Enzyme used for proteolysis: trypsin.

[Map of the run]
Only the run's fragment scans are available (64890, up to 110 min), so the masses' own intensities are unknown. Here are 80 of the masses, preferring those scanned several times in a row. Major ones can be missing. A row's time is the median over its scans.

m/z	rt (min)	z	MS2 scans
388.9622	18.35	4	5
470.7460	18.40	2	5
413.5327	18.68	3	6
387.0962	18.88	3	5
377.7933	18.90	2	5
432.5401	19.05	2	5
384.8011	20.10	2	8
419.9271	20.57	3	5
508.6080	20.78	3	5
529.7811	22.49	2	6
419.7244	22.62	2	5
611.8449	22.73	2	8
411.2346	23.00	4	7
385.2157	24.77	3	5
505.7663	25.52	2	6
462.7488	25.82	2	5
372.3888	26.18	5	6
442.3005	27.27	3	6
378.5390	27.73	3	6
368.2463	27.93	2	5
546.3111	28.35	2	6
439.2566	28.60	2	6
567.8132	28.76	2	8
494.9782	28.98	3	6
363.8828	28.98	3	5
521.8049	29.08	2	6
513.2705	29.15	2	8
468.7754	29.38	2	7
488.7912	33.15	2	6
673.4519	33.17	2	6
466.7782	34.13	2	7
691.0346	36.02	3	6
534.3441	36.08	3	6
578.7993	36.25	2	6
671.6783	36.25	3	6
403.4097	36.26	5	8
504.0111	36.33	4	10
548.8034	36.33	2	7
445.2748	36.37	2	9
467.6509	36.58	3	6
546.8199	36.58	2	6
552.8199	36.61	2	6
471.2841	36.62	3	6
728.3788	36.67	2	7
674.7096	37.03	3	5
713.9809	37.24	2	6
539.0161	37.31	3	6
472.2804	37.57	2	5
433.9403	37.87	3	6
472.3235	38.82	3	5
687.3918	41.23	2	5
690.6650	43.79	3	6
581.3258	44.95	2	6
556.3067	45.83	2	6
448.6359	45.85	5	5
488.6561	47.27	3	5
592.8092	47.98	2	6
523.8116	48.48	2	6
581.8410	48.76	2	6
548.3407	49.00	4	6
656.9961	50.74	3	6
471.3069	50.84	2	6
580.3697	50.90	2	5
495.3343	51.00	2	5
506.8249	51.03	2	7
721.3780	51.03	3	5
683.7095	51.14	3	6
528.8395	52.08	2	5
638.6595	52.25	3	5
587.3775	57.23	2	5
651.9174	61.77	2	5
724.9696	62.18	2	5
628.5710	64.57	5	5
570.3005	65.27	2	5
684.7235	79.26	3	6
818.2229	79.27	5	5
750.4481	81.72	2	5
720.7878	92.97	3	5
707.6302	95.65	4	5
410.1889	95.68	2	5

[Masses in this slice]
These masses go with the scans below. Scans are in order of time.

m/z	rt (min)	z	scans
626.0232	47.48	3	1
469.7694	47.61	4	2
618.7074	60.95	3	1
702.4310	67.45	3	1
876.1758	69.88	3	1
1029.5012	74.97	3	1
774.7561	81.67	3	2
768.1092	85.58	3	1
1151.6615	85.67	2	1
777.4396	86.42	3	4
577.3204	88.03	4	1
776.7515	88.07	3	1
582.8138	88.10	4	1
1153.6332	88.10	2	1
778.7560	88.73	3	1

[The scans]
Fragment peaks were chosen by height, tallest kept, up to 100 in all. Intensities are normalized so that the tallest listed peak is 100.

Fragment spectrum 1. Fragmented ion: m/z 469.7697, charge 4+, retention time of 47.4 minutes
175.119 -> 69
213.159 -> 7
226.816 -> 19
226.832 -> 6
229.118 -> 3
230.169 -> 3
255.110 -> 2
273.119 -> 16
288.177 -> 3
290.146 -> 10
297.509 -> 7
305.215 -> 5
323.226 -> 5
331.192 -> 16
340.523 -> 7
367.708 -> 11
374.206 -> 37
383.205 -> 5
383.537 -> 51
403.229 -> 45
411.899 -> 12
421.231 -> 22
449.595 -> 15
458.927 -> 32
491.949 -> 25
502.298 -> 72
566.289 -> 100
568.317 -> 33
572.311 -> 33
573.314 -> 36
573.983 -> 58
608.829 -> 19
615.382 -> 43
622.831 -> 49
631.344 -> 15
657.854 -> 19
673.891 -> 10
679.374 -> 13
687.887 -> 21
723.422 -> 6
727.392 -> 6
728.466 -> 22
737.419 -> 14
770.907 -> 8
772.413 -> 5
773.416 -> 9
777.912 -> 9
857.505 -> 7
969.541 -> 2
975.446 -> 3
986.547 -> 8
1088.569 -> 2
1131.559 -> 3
Marked peaks: 175.119 y1, 213.159 int(IV), 229.118 int(ID), 273.119 y2-NH3, 290.146 y2, 297.509 b5+++, 305.215 whole tag, 340.523 b6+++, 367.708 b4++, 383.537 b7+++, 403.229 y3, 421.231 b8+++, 458.927 b9+++, 491.949 b10+++, 502.298 y4, 566.289 b7-NH3++, 615.382 y5, 622.831 b8-NH3++, 631.344 b8++, 657.854 y11++, 679.374 b9-NH3++, 687.887 b9++, 727.392 y12-NH3++, 728.466 y6, 737.419 b10++, 857.505 y7, 986.547 y8
Match: (tmtpro)-TRGDREEIIVIDR
Certainty: 0.99

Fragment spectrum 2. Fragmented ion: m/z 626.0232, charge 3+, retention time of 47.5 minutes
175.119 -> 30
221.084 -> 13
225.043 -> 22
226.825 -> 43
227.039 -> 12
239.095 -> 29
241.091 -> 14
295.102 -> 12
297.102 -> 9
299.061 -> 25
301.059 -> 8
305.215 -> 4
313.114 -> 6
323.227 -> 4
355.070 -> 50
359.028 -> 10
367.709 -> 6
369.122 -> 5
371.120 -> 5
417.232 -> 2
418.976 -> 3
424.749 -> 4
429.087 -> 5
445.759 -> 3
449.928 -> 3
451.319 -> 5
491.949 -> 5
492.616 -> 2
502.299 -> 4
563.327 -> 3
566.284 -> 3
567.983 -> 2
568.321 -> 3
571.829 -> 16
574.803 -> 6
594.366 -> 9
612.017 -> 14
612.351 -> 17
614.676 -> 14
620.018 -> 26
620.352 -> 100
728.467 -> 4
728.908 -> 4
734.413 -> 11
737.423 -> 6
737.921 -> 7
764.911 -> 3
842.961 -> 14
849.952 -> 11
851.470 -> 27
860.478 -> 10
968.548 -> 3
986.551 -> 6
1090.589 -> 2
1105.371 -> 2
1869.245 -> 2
Same neutral mass as scan 1, in a different charge state and at about the same time. The peaks in common include scan 1's b4++, b10++, y1, y4, y6 and y8.
Marked peaks: 175.119 y1, 305.215 whole tag, 367.709 b4++, 445.759 b5++, 502.299 y4, 566.284 b7-NH3++, 571.829 y9++, 574.803 b7++, 620.018 precursor-H2O+++, 620.352 precursor-NH3+++, 728.467 y6, 728.908 b10-NH3++, 734.413 b4, 737.423 b10++, 737.921 b10++ isotope, 842.961 b12-NH3++, 851.470 b12++, 968.548 y8-H2O, 986.551 y8
Match: (tmtpro)-TRGDREEIIVIDR
Certainty: 0.99

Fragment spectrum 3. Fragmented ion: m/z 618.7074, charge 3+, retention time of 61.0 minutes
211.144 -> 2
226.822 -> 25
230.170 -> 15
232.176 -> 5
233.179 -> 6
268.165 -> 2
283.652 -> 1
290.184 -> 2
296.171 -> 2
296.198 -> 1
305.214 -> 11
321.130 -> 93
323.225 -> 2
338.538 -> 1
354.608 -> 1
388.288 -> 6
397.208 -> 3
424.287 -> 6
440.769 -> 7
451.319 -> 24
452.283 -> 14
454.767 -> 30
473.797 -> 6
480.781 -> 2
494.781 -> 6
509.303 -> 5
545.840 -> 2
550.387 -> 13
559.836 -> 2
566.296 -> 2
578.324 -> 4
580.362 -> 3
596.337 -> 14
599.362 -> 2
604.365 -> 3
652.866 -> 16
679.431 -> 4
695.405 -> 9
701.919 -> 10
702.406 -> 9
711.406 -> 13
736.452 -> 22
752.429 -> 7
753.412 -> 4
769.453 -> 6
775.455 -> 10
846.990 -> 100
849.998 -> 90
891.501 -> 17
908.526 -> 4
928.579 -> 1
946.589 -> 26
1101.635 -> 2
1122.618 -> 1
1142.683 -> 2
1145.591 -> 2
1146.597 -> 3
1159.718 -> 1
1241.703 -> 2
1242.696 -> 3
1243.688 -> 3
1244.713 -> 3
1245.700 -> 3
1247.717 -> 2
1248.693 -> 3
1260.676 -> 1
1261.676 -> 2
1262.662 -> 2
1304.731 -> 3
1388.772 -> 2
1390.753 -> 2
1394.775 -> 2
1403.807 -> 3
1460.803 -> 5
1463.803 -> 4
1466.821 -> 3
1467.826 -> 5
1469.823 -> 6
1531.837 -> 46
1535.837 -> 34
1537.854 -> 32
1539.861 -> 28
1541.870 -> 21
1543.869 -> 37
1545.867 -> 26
Marked peaks: 268.165 int(PIG), 305.214 whole tag, 397.208 int(PIGE), 424.287 a1, 451.319 y1, 452.283 b1, 454.767 b6++, 473.797 y6++, 494.781 b7-NH3++, 509.303 b2, 550.387 y2, 559.836 b8++, 578.324 b3-H2O, 580.362 y8++, 596.337 b3, 652.866 b10++, 679.431 y3, 695.405 b4, 701.919 y11++, 702.406 b11++, 736.452 y4, 752.429 b5, 891.501 b6-NH3, 908.526 b6, 928.579 y6-H2O, 946.589 y6, 1101.635 b8-NH3, 1142.683 y8-NH3, 1159.718 y8, 1304.731 b10, 1403.807 b11
Match: (tmtpro)-FGSVGRPIGEVK(tmtpro)
Certainty: 0.99

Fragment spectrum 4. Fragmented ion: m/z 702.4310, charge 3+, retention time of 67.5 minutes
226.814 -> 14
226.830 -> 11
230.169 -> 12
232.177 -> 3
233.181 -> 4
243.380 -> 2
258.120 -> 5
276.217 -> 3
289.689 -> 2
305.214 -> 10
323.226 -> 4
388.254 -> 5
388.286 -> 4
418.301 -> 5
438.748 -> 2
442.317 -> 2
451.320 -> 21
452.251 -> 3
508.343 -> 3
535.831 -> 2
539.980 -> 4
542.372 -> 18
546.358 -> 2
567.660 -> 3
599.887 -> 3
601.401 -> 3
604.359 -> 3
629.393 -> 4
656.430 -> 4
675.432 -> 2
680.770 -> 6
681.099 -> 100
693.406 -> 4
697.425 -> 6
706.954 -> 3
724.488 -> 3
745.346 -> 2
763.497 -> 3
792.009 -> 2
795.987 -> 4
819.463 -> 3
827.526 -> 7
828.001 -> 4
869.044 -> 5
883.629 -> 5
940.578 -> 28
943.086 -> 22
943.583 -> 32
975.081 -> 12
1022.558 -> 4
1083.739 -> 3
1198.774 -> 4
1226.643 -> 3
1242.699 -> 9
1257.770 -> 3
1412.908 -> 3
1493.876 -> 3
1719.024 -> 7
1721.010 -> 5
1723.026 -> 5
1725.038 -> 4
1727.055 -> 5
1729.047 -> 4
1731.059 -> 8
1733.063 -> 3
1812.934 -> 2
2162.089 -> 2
Marked peaks: 305.214 whole tag, 442.317 y2++, 451.320 y1, 452.251 b1, 542.372 y4++, 599.887 y5++, 629.393 b4-CH4SO, 656.430 y6++, 681.099 precursor-CH4SO+++, 693.406 b4, 706.954 y7++, 763.497 y8++, 792.009 y9++, 827.526 y10++, 828.001 b10++, 883.629 y2, 1022.558 b7, 1083.739 y4, 1198.774 y5, 1412.908 y7
Match: (tmtpro)-M(ox)AGLTLDSLK(tmtpro)K(tmtpro)
Certainty: 0.99

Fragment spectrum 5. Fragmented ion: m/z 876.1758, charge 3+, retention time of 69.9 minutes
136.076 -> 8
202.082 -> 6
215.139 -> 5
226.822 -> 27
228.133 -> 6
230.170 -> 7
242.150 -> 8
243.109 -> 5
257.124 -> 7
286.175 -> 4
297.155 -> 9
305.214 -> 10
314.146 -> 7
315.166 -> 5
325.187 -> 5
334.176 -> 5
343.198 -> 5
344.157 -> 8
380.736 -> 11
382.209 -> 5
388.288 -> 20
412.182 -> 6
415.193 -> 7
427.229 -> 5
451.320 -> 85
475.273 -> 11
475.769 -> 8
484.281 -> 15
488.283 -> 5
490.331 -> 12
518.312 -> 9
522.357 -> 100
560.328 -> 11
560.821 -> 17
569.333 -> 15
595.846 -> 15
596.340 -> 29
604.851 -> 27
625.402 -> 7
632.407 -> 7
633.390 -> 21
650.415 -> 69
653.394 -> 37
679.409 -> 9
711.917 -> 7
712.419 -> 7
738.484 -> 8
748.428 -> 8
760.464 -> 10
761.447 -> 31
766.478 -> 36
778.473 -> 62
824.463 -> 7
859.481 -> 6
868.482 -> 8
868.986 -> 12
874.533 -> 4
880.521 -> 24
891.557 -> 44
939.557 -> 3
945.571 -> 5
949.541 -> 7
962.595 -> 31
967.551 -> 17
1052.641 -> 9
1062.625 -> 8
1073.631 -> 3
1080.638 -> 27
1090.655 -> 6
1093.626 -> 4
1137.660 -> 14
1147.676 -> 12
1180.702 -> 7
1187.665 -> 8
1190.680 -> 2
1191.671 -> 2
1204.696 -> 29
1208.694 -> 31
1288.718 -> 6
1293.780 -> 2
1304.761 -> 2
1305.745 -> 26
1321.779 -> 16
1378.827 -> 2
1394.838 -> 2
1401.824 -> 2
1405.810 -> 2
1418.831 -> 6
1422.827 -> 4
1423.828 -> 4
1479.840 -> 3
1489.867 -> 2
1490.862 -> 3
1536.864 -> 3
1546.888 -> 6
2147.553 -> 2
Marked peaks: 136.076 imm Y, 202.082 int(NS), 215.139 int(LT), 228.133 int(IN), 242.150 int(LQ), 243.109 int(GGQ), 257.124 int(QQ), 286.175 int(ALT), 297.155 int(INS-H2O), 305.214 whole tag, 314.146 int(GGQA), 315.166 int(INS), 334.176 int(GYI), 343.198 int(GALT), 344.157 int(TGGQ), 451.320 y1, 475.273 b6-H2O++, 475.769 b6-NH3++, 484.281 b6++, 490.331 b2, 522.357 y2, 560.328 b8-H2O++, 560.821 b8-NH3++, 569.333 b8++, 595.846 b9-H2O++, 596.340 b9-NH3++, 604.851 b9++, 625.402 a3, 632.407 y3-H2O, 633.390 y3-NH3, 650.415 y3, 653.394 b3, 711.917 b11++, 712.419 b11++ isotope, 738.484 a4, 760.464 y4-H2O, 761.447 y4-NH3, 766.478 b4, 778.473 y4, 859.481 b15-H2O++, 868.482 b15++, 868.986 b15++ isotope, 874.533 y5-NH3, 880.521 b5, 891.557 y5, 939.557 a6, 945.571 y6-NH3, 949.541 b6-H2O, 962.595 y6, 967.551 b6, 1052.641 a7, 1062.625 b7-H2O, 1073.631 y7-NH3, 1080.638 b7, 1090.655 y7, 1137.660 b8, 1147.676 y8, 1180.702 a9, 1187.665 y9-NH3, 1190.680 b9-H2O, 1191.671 b9-NH3, 1204.696 y9, 1208.694 b9, 1288.718 y10-NH3, 1293.780 a10, 1304.761 b10-NH3, 1305.745 y10, 1321.779 b10, 1394.838 a11, 1405.810 b11-NH3, 1418.831 y11, 1422.827 b11, 1423.828 b11 isotope, 1479.840 b12, 1489.867 y12, 1490.862 y12 isotope, 1536.864 b13, 1546.888 y13
Match: K(tmtpro)GYINSLGALTGGQALQQAK(tmtpro)
Certainty: 0.90
Also possible: (tmtpro)-KGYINSLGALTGGQALQQAK(tmtpro), probability 0.10

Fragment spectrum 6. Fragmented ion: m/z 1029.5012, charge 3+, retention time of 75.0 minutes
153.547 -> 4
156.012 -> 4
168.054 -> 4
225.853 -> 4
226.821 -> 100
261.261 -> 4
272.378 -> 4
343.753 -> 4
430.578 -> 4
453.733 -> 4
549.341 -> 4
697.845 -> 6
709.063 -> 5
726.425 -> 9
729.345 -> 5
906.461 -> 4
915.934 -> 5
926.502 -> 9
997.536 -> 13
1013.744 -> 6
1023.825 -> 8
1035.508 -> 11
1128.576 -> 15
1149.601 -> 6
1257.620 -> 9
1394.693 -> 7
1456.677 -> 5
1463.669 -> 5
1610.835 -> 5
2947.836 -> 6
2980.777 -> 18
Marked peaks: 549.341 b2, 697.845 y13++, 726.425 y7, 906.461 b5, 926.502 y9, 997.536 y10, 1023.825 precursor-NH3+++, 1035.508 b6, 1128.576 y11, 1257.620 y12, 1394.693 y13, 1456.677 b24++
Match: (tmtpro)-LMNNEEISEEAQHEMAAEAGINPVR
Certainty: 0.90

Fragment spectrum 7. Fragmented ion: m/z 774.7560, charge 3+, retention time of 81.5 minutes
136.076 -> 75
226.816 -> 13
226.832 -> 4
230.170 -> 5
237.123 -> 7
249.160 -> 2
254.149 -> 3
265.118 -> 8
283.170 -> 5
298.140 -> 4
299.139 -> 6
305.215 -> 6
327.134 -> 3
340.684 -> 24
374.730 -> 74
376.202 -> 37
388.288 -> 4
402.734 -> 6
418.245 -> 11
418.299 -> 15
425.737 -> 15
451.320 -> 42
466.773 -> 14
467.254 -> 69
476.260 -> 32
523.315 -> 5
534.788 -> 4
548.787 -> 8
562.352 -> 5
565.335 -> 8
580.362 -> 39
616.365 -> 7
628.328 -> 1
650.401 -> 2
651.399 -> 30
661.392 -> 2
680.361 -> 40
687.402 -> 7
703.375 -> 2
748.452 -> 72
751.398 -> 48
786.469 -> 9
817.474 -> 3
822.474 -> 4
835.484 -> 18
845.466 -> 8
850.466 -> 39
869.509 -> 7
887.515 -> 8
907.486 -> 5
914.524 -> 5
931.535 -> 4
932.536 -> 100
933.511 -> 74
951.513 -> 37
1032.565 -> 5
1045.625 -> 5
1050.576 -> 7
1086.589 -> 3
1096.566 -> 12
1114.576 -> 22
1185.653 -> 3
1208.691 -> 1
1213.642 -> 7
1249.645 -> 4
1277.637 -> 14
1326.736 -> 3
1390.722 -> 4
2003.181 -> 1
Marked peaks: 136.076 imm Y, 237.123 int(TY-CO), 265.118 int(TY), 298.140 int(PAE), 299.139 int(YY-CO), 305.215 whole tag, 327.134 int(YY), 374.730 y4++, 418.245 y5++, 418.299 b1, 451.320 y1, 466.773 y6++, 523.315 y7++, 562.352 y2-H2O, 565.335 b2, 580.362 y2, 616.365 b3-CH4SO, 651.399 y3, 680.361 b3, 687.402 b4-CH4SO, 748.452 y4, 751.398 b4, 786.469 b5-CH4SO, 817.474 y5-H2O, 822.474 a5, 835.484 y5, 850.466 b5, 887.515 b6-CH4SO, 914.524 y6-H2O, 932.536 y6, 933.511 b6-H2O, 951.513 b6, 1045.625 y7, 1050.576 b7-CH4SO, 1096.566 b7-H2O, 1114.576 b7, 1208.691 y8, 1213.642 b8-CH4SO, 1249.645 a8, 1277.637 b8, 1390.722 b9
Match: (tmtpro)-LM(ox)DAVTYYLPSPAEK(tmtpro)
Certainty: 0.99

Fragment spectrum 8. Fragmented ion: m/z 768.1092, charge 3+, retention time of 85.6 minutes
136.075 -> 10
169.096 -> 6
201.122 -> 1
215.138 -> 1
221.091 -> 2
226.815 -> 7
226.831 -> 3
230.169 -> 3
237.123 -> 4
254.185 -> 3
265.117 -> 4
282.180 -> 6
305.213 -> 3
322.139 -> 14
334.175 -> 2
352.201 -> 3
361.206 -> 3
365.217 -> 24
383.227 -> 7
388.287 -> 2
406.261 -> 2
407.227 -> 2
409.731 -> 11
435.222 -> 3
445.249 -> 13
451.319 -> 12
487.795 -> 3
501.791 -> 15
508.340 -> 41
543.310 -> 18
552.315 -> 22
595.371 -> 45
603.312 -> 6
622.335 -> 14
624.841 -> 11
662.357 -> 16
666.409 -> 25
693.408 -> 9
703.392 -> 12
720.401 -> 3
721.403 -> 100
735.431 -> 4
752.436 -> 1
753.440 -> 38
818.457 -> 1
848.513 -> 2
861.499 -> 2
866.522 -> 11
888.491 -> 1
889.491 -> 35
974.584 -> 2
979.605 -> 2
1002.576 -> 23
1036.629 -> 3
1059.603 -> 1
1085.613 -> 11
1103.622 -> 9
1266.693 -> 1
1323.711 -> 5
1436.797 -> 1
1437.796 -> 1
Marked peaks: 136.075 imm Y, 169.096 int(PA), 201.122 int(LS), 215.138 int(IT), 221.091 int(YG), 237.123 int(TY-CO), 265.117 int(TY), 282.180 int(PAI), 305.213 whole tag, 322.139 int(TYG), 334.175 int(YGL), 383.227 int(PAIT), 406.261 b1, 435.222 int(ITYG), 451.319 y1, 508.340 y2, 595.371 y3, 603.312 int(PAITYG), 622.335 b3, 666.409 y4, 693.408 a4, 703.392 b4-H2O, 721.403 b4, 735.431 y5-H2O, 753.440 y5, 818.457 b5, 848.513 y6-H2O, 861.499 a6, 866.522 y6, 889.491 b6, 974.584 a7, 979.605 y7, 1002.576 b7, 1036.629 y8, 1085.613 b8-H2O, 1103.622 b8, 1266.693 b9, 1323.711 b10, 1436.797 b11, 1437.796 b11 isotope
Match: (tmtpro)-TESVPAITYGLLSASGK(tmtpro)
Certainty: 0.99

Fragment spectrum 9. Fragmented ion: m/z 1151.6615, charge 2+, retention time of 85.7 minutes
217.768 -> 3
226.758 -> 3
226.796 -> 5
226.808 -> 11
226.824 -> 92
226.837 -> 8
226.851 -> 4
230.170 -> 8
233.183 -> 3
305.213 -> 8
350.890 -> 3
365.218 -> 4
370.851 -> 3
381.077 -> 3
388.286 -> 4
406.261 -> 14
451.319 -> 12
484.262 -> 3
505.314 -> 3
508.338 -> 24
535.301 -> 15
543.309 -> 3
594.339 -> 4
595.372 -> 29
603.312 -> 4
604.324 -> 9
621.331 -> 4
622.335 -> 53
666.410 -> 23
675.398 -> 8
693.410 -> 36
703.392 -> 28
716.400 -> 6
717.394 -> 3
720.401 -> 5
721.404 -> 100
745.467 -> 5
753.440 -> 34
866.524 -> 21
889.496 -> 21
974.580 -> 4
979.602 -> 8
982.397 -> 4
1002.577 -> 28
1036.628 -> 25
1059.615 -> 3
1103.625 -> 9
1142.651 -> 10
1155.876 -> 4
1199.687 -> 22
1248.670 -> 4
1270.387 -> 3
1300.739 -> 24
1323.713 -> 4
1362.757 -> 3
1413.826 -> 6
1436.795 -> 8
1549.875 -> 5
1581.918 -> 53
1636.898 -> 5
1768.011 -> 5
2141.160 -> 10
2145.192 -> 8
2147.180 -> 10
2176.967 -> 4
The same neutral mass as scan 8, in a different charge state and at about the same time. The peaks in common include that scan's y1, y2, y3, y4, y5, y6, y7 and y8.
Marked peaks: 305.213 whole tag, 406.261 b1, 451.319 y1, 508.338 y2, 535.301 b2, 594.339 a3, 595.372 y3, 603.312 int(PAITYG), 604.324 b3-H2O, 622.335 b3, 666.410 y4, 693.410 a4, 703.392 b4-H2O, 721.404 b4, 753.440 y5, 866.524 y6, 889.496 b6, 974.580 a7, 979.602 y7, 1002.577 b7, 1036.628 y8, 1103.625 b8, 1142.651 precursor-H2O++, 1199.687 y9, 1248.670 b9-H2O, 1300.739 y10, 1323.713 b10, 1413.826 y11, 1436.795 b11, 1549.875 b12, 1581.918 y13, 1636.898 b13, 1768.011 y15
Match: (tmtpro)-TESVPAITYGLLSASGK(tmtpro)
Certainty: 0.99

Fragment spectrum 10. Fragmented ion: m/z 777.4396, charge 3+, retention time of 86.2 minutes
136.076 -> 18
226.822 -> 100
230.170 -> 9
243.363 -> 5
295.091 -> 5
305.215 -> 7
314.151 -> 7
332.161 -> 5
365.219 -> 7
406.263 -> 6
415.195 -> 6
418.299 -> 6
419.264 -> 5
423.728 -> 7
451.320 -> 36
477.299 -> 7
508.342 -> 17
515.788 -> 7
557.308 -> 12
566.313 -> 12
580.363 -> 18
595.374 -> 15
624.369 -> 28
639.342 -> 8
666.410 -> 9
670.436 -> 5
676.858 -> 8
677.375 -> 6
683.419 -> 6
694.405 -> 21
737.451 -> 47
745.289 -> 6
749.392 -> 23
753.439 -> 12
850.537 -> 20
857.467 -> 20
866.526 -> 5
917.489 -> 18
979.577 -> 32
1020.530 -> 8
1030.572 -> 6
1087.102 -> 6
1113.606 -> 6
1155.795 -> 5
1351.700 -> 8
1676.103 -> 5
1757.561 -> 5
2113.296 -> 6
Relative to scan 9, the neutral mass is about 27.99 Da heavier. The peaks in common include that scan's b1, y1, y2, y3, y4, y5 and y6. Moved by the same mass: scan 9's b6 to 917.489, b7 to 1030.572, b10 to 1351.700.
Marked peaks: 136.076 imm Y, 305.215 whole tag, 406.263 b1, 451.320 y1, 508.342 y2, 595.374 y3, 666.410 y4, 753.439 y5, 866.526 y6, 917.489 b6, 1030.572 b7, 1113.606 b8-H2O, 1351.700 b10
Match: (tmtpro)-TES(fo)VPAITYGLLSASGK(tmtpro)
Certainty: 0.85
Also possible: none of these, probability 0.15

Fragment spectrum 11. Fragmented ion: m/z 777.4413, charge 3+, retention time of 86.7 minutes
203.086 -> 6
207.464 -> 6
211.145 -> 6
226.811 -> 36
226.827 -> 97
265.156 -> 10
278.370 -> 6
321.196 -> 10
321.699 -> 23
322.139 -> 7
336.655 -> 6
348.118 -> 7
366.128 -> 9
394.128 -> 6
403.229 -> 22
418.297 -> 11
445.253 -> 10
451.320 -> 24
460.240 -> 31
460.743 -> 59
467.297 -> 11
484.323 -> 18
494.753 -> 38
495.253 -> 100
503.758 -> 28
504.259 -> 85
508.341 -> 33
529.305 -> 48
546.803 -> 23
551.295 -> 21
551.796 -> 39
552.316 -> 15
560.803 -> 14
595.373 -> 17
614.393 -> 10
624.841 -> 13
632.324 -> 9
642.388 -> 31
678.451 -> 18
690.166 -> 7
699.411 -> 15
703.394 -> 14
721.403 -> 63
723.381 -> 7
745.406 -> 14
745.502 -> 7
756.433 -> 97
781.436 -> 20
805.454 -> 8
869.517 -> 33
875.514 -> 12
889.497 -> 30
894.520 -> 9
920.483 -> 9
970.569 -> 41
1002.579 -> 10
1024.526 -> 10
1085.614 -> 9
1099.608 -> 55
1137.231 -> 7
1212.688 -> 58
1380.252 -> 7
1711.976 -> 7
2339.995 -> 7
Same precursor as scan 10 and at about the same time. A modification may sit on another residue here, which would move the fragments between the two sites. Recurring here: scan 10's y1, y2 and y3.
Marked peaks: 451.320 y1, 508.341 y2, 595.373 y3, 703.394 b4-H2O, 721.403 b4, 781.436 y5, 805.454 y13++, 889.497 b6, 894.520 y6, 1002.579 b7, 1085.614 b8-H2O
Match: (tmtpro)-TESVPAITYGLLS(fo)ASGK(tmtpro)
Certainty: 0.85
Also possible: none of these, probability 0.15

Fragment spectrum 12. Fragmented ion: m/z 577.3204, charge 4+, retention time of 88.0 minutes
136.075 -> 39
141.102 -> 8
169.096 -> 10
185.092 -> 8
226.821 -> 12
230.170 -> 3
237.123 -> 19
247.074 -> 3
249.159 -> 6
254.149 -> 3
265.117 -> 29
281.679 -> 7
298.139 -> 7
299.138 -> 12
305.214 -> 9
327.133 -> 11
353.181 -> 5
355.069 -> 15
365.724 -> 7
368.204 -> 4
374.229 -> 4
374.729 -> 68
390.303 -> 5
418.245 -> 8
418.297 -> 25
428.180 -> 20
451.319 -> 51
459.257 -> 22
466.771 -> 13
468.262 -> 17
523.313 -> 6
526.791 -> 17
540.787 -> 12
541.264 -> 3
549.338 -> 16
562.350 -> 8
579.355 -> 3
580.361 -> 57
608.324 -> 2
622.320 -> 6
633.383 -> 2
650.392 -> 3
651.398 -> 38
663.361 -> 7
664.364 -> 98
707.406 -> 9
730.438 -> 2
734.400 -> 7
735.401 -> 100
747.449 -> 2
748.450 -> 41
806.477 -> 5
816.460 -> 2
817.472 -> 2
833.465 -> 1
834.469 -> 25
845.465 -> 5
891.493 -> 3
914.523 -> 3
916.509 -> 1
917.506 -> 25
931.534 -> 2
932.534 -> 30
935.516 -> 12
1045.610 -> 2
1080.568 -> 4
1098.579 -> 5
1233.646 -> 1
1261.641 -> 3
Relative to scan 7, the neutral mass is about 15.99 Da lighter. Shared peaks include that scan's y3, y4, y4++, y5++, y6, y6++, y7 and y7++. Shifted by that mass: scan 7's b2 to 549.338, b3 to 664.364, b4 to 735.401, b5 to 834.469, b6 to 935.516.
Marked peaks: 136.075 imm Y, 141.102 int(PA-CO), 169.096 int(PA), 185.092 int(PS), 237.123 int(TY-CO), 247.074 int(MD), 265.117 int(TY), 281.679 y2-H2O++, 298.139 int(PAE), 299.138 int(YY-CO), 305.214 whole tag, 327.133 int(YY), 353.181 int(PSPA), 365.724 y4-H2O++, 374.729 y4++, 390.303 a1, 418.245 y5++, 418.297 b1, 428.180 int(TYY), 451.319 y1, 466.771 y6++, 523.313 y7++, 541.264 int(TYYL), 549.338 b2, 562.350 y2-H2O, 580.361 y2, 633.383 y3-H2O, 651.398 y3, 664.364 b3, 707.406 a4, 730.438 y4-H2O, 735.401 b4, 748.450 y4, 806.477 a5, 816.460 b5-H2O, 817.472 y5-H2O, 834.469 b5, 914.523 y6-H2O, 917.506 b6-H2O, 932.534 y6, 935.516 b6, 1045.610 y7, 1080.568 b7-H2O, 1098.579 b7, 1233.646 a8, 1261.641 b8
Match: (tmtpro)-LMDAVTYYLPSPAEK(tmtpro)
Certainty: 0.99

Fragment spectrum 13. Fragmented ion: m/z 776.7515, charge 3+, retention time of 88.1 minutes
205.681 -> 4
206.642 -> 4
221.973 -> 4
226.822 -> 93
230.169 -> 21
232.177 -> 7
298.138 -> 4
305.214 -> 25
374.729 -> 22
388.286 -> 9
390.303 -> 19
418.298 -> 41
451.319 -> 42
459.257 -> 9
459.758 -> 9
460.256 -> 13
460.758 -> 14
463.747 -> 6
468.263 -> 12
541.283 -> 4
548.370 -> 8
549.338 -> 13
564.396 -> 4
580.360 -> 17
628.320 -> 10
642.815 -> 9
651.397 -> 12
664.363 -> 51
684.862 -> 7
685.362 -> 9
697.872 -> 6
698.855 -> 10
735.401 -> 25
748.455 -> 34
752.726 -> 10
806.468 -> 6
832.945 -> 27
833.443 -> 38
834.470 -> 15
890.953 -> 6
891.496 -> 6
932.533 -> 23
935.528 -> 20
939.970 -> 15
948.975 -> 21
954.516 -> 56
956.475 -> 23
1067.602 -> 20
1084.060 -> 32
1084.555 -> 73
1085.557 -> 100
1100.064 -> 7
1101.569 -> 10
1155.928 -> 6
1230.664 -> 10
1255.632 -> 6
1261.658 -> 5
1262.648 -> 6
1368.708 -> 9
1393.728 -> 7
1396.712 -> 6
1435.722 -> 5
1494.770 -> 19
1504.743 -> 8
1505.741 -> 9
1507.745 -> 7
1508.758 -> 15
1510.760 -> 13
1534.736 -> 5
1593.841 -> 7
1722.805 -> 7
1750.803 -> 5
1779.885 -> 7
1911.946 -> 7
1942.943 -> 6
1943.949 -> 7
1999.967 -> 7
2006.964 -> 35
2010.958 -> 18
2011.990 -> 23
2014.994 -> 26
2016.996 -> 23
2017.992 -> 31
Marked peaks: none
Match: no peptide assigned

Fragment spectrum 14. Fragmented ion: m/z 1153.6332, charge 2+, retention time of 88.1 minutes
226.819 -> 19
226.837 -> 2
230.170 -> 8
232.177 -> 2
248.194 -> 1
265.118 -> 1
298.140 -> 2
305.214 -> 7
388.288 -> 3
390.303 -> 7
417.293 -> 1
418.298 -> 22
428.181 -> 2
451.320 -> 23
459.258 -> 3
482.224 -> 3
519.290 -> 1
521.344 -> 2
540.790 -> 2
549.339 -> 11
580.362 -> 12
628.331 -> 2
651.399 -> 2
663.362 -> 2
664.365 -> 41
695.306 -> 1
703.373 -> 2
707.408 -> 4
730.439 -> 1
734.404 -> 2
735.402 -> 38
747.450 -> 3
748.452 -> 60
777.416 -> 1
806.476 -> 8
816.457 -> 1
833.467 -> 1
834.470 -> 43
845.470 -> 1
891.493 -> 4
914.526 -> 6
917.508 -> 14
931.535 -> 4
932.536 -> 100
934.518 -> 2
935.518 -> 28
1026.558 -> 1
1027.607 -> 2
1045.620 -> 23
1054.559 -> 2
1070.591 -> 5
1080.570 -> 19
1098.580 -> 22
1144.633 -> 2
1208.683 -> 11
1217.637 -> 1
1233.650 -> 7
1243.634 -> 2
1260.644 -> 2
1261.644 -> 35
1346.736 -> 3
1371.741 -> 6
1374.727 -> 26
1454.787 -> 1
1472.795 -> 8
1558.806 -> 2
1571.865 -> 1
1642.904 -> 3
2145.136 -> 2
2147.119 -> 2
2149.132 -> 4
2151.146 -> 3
The same neutral mass as scan 12, at another charge and at about the same time. Recurring here: that scan's b7, b8, y1, y2, y3, y4, y6 and y7.
Marked peaks: 265.118 int(TY), 298.140 int(PAE), 305.214 whole tag, 390.303 a1, 418.298 b1, 428.181 int(TYY), 451.320 y1, 482.224 int(PSPAE), 521.344 a2, 549.339 b2, 580.362 y2, 651.399 y3, 664.365 b3, 707.408 a4, 730.439 y4-H2O, 735.402 b4, 748.452 y4, 806.476 a5, 816.457 b5-H2O, 834.470 b5, 914.526 y6-H2O, 917.508 b6-H2O, 932.536 y6, 935.518 b6, 1027.607 y7-H2O, 1045.620 y7, 1070.591 a7, 1080.570 b7-H2O, 1098.580 b7, 1144.633 precursor-H2O++, 1208.683 y8, 1233.650 a8, 1243.634 b8-H2O, 1261.644 b8, 1346.736 a9, 1371.741 y9, 1374.727 b9, 1454.787 y10-H2O, 1472.795 y10, 1558.806 b11, 1571.865 y11, 1642.904 y12
Match: (tmtpro)-LMDAVTYYLPSPAEK(tmtpro)
Certainty: 0.99

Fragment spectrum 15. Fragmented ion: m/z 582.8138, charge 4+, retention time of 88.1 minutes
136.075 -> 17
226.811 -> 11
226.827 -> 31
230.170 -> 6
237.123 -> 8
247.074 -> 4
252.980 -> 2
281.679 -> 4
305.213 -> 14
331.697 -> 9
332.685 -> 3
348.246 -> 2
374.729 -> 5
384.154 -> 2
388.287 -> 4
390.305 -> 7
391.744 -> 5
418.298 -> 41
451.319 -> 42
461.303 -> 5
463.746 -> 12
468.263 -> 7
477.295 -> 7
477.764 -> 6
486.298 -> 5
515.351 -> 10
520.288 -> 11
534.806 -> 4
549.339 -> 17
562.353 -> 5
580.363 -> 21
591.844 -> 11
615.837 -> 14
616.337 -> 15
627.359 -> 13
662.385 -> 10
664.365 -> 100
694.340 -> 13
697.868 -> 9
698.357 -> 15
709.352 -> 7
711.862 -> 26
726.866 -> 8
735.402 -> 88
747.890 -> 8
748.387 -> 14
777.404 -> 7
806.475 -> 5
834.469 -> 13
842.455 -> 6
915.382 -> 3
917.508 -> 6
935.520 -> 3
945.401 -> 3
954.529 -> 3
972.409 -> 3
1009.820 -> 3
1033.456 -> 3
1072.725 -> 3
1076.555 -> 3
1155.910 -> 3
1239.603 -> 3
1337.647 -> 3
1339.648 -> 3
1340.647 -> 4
Marked peaks: none
Match: no peptide assigned

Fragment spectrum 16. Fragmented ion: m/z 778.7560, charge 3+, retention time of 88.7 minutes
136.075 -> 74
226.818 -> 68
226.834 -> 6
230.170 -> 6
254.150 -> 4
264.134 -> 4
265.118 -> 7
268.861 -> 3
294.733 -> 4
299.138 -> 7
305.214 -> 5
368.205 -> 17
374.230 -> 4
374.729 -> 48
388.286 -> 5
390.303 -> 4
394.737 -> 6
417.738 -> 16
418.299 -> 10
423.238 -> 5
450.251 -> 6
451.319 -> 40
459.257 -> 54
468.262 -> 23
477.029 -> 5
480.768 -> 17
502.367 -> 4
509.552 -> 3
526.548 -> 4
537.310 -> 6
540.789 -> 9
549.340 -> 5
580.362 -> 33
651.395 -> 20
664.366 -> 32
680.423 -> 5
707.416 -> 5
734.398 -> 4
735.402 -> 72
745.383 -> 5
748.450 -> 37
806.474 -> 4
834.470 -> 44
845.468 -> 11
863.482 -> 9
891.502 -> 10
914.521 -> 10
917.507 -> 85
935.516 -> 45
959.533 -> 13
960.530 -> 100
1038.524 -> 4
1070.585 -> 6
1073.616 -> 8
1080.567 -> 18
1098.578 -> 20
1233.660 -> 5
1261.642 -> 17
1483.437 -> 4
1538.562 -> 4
Compared with scan 12, the neutral mass is about 27.99 Da heavier. Recurring here: scan 12's b6, b7, b8, y1, y2, y3, y4 and y4++. Shifted by that mass, divided by the ion's charge: that scan's y6 to 960.530, y6++ to 480.768, y7 to 1073.616, y7++ to 537.310.
Marked peaks: 136.075 imm Y, 265.118 int(TY), 305.214 whole tag, 374.729 y4++, 390.303 a1, 418.299 b1, 423.238 y5-H2O++, 451.319 y1, 480.768 y6++, 537.310 y7++, 549.340 b2, 580.362 y2, 651.395 y3, 664.366 b3, 735.402 b4, 748.450 y4, 806.474 a5, 834.470 b5, 845.468 y5-H2O, 863.482 y5, 917.507 b6-H2O, 935.516 b6, 960.530 y6, 1070.585 a7, 1073.616 y7, 1080.567 b7-H2O, 1098.578 b7, 1261.642 b8
Match: (tmtpro)-LMDAVTYYLPS(fo)PAEK(tmtpro)
Certainty: 0.90

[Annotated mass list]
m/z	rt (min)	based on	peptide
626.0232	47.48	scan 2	(tmtpro)-TRGDREEIIVIDR
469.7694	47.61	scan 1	(tmtpro)-TRGDREEIIVIDR
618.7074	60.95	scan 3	(tmtpro)-FGSVGRPIGEVK(tmtpro)
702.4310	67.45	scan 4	(tmtpro)-M(ox)AGLTLDSLK(tmtpro)K(tmtpro)
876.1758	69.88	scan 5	K(tmtpro)GYINSLGALTGGQALQQAK(tmtpro) (site uncertain)
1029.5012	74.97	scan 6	(tmtpro)-LMNNEEISEEAQHEMAAEAGINPVR
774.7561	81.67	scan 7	(tmtpro)-LM(ox)DAVTYYLPSPAEK(tmtpro)
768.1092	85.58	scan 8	(tmtpro)-TESVPAITYGLLSASGK(tmtpro)
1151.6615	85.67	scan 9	(tmtpro)-TESVPAITYGLLSASGK(tmtpro)
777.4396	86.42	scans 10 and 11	(tmtpro)-TESVPAITYGLLS(fo)ASGK(tmtpro)
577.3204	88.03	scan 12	(tmtpro)-LMDAVTYYLPSPAEK(tmtpro)
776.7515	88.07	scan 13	unknown
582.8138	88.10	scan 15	unknown
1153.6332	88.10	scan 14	(tmtpro)-LMDAVTYYLPSPAEK(tmtpro)
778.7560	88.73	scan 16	(tmtpro)-LMDAVTYYLPS(fo)PAEK(tmtpro)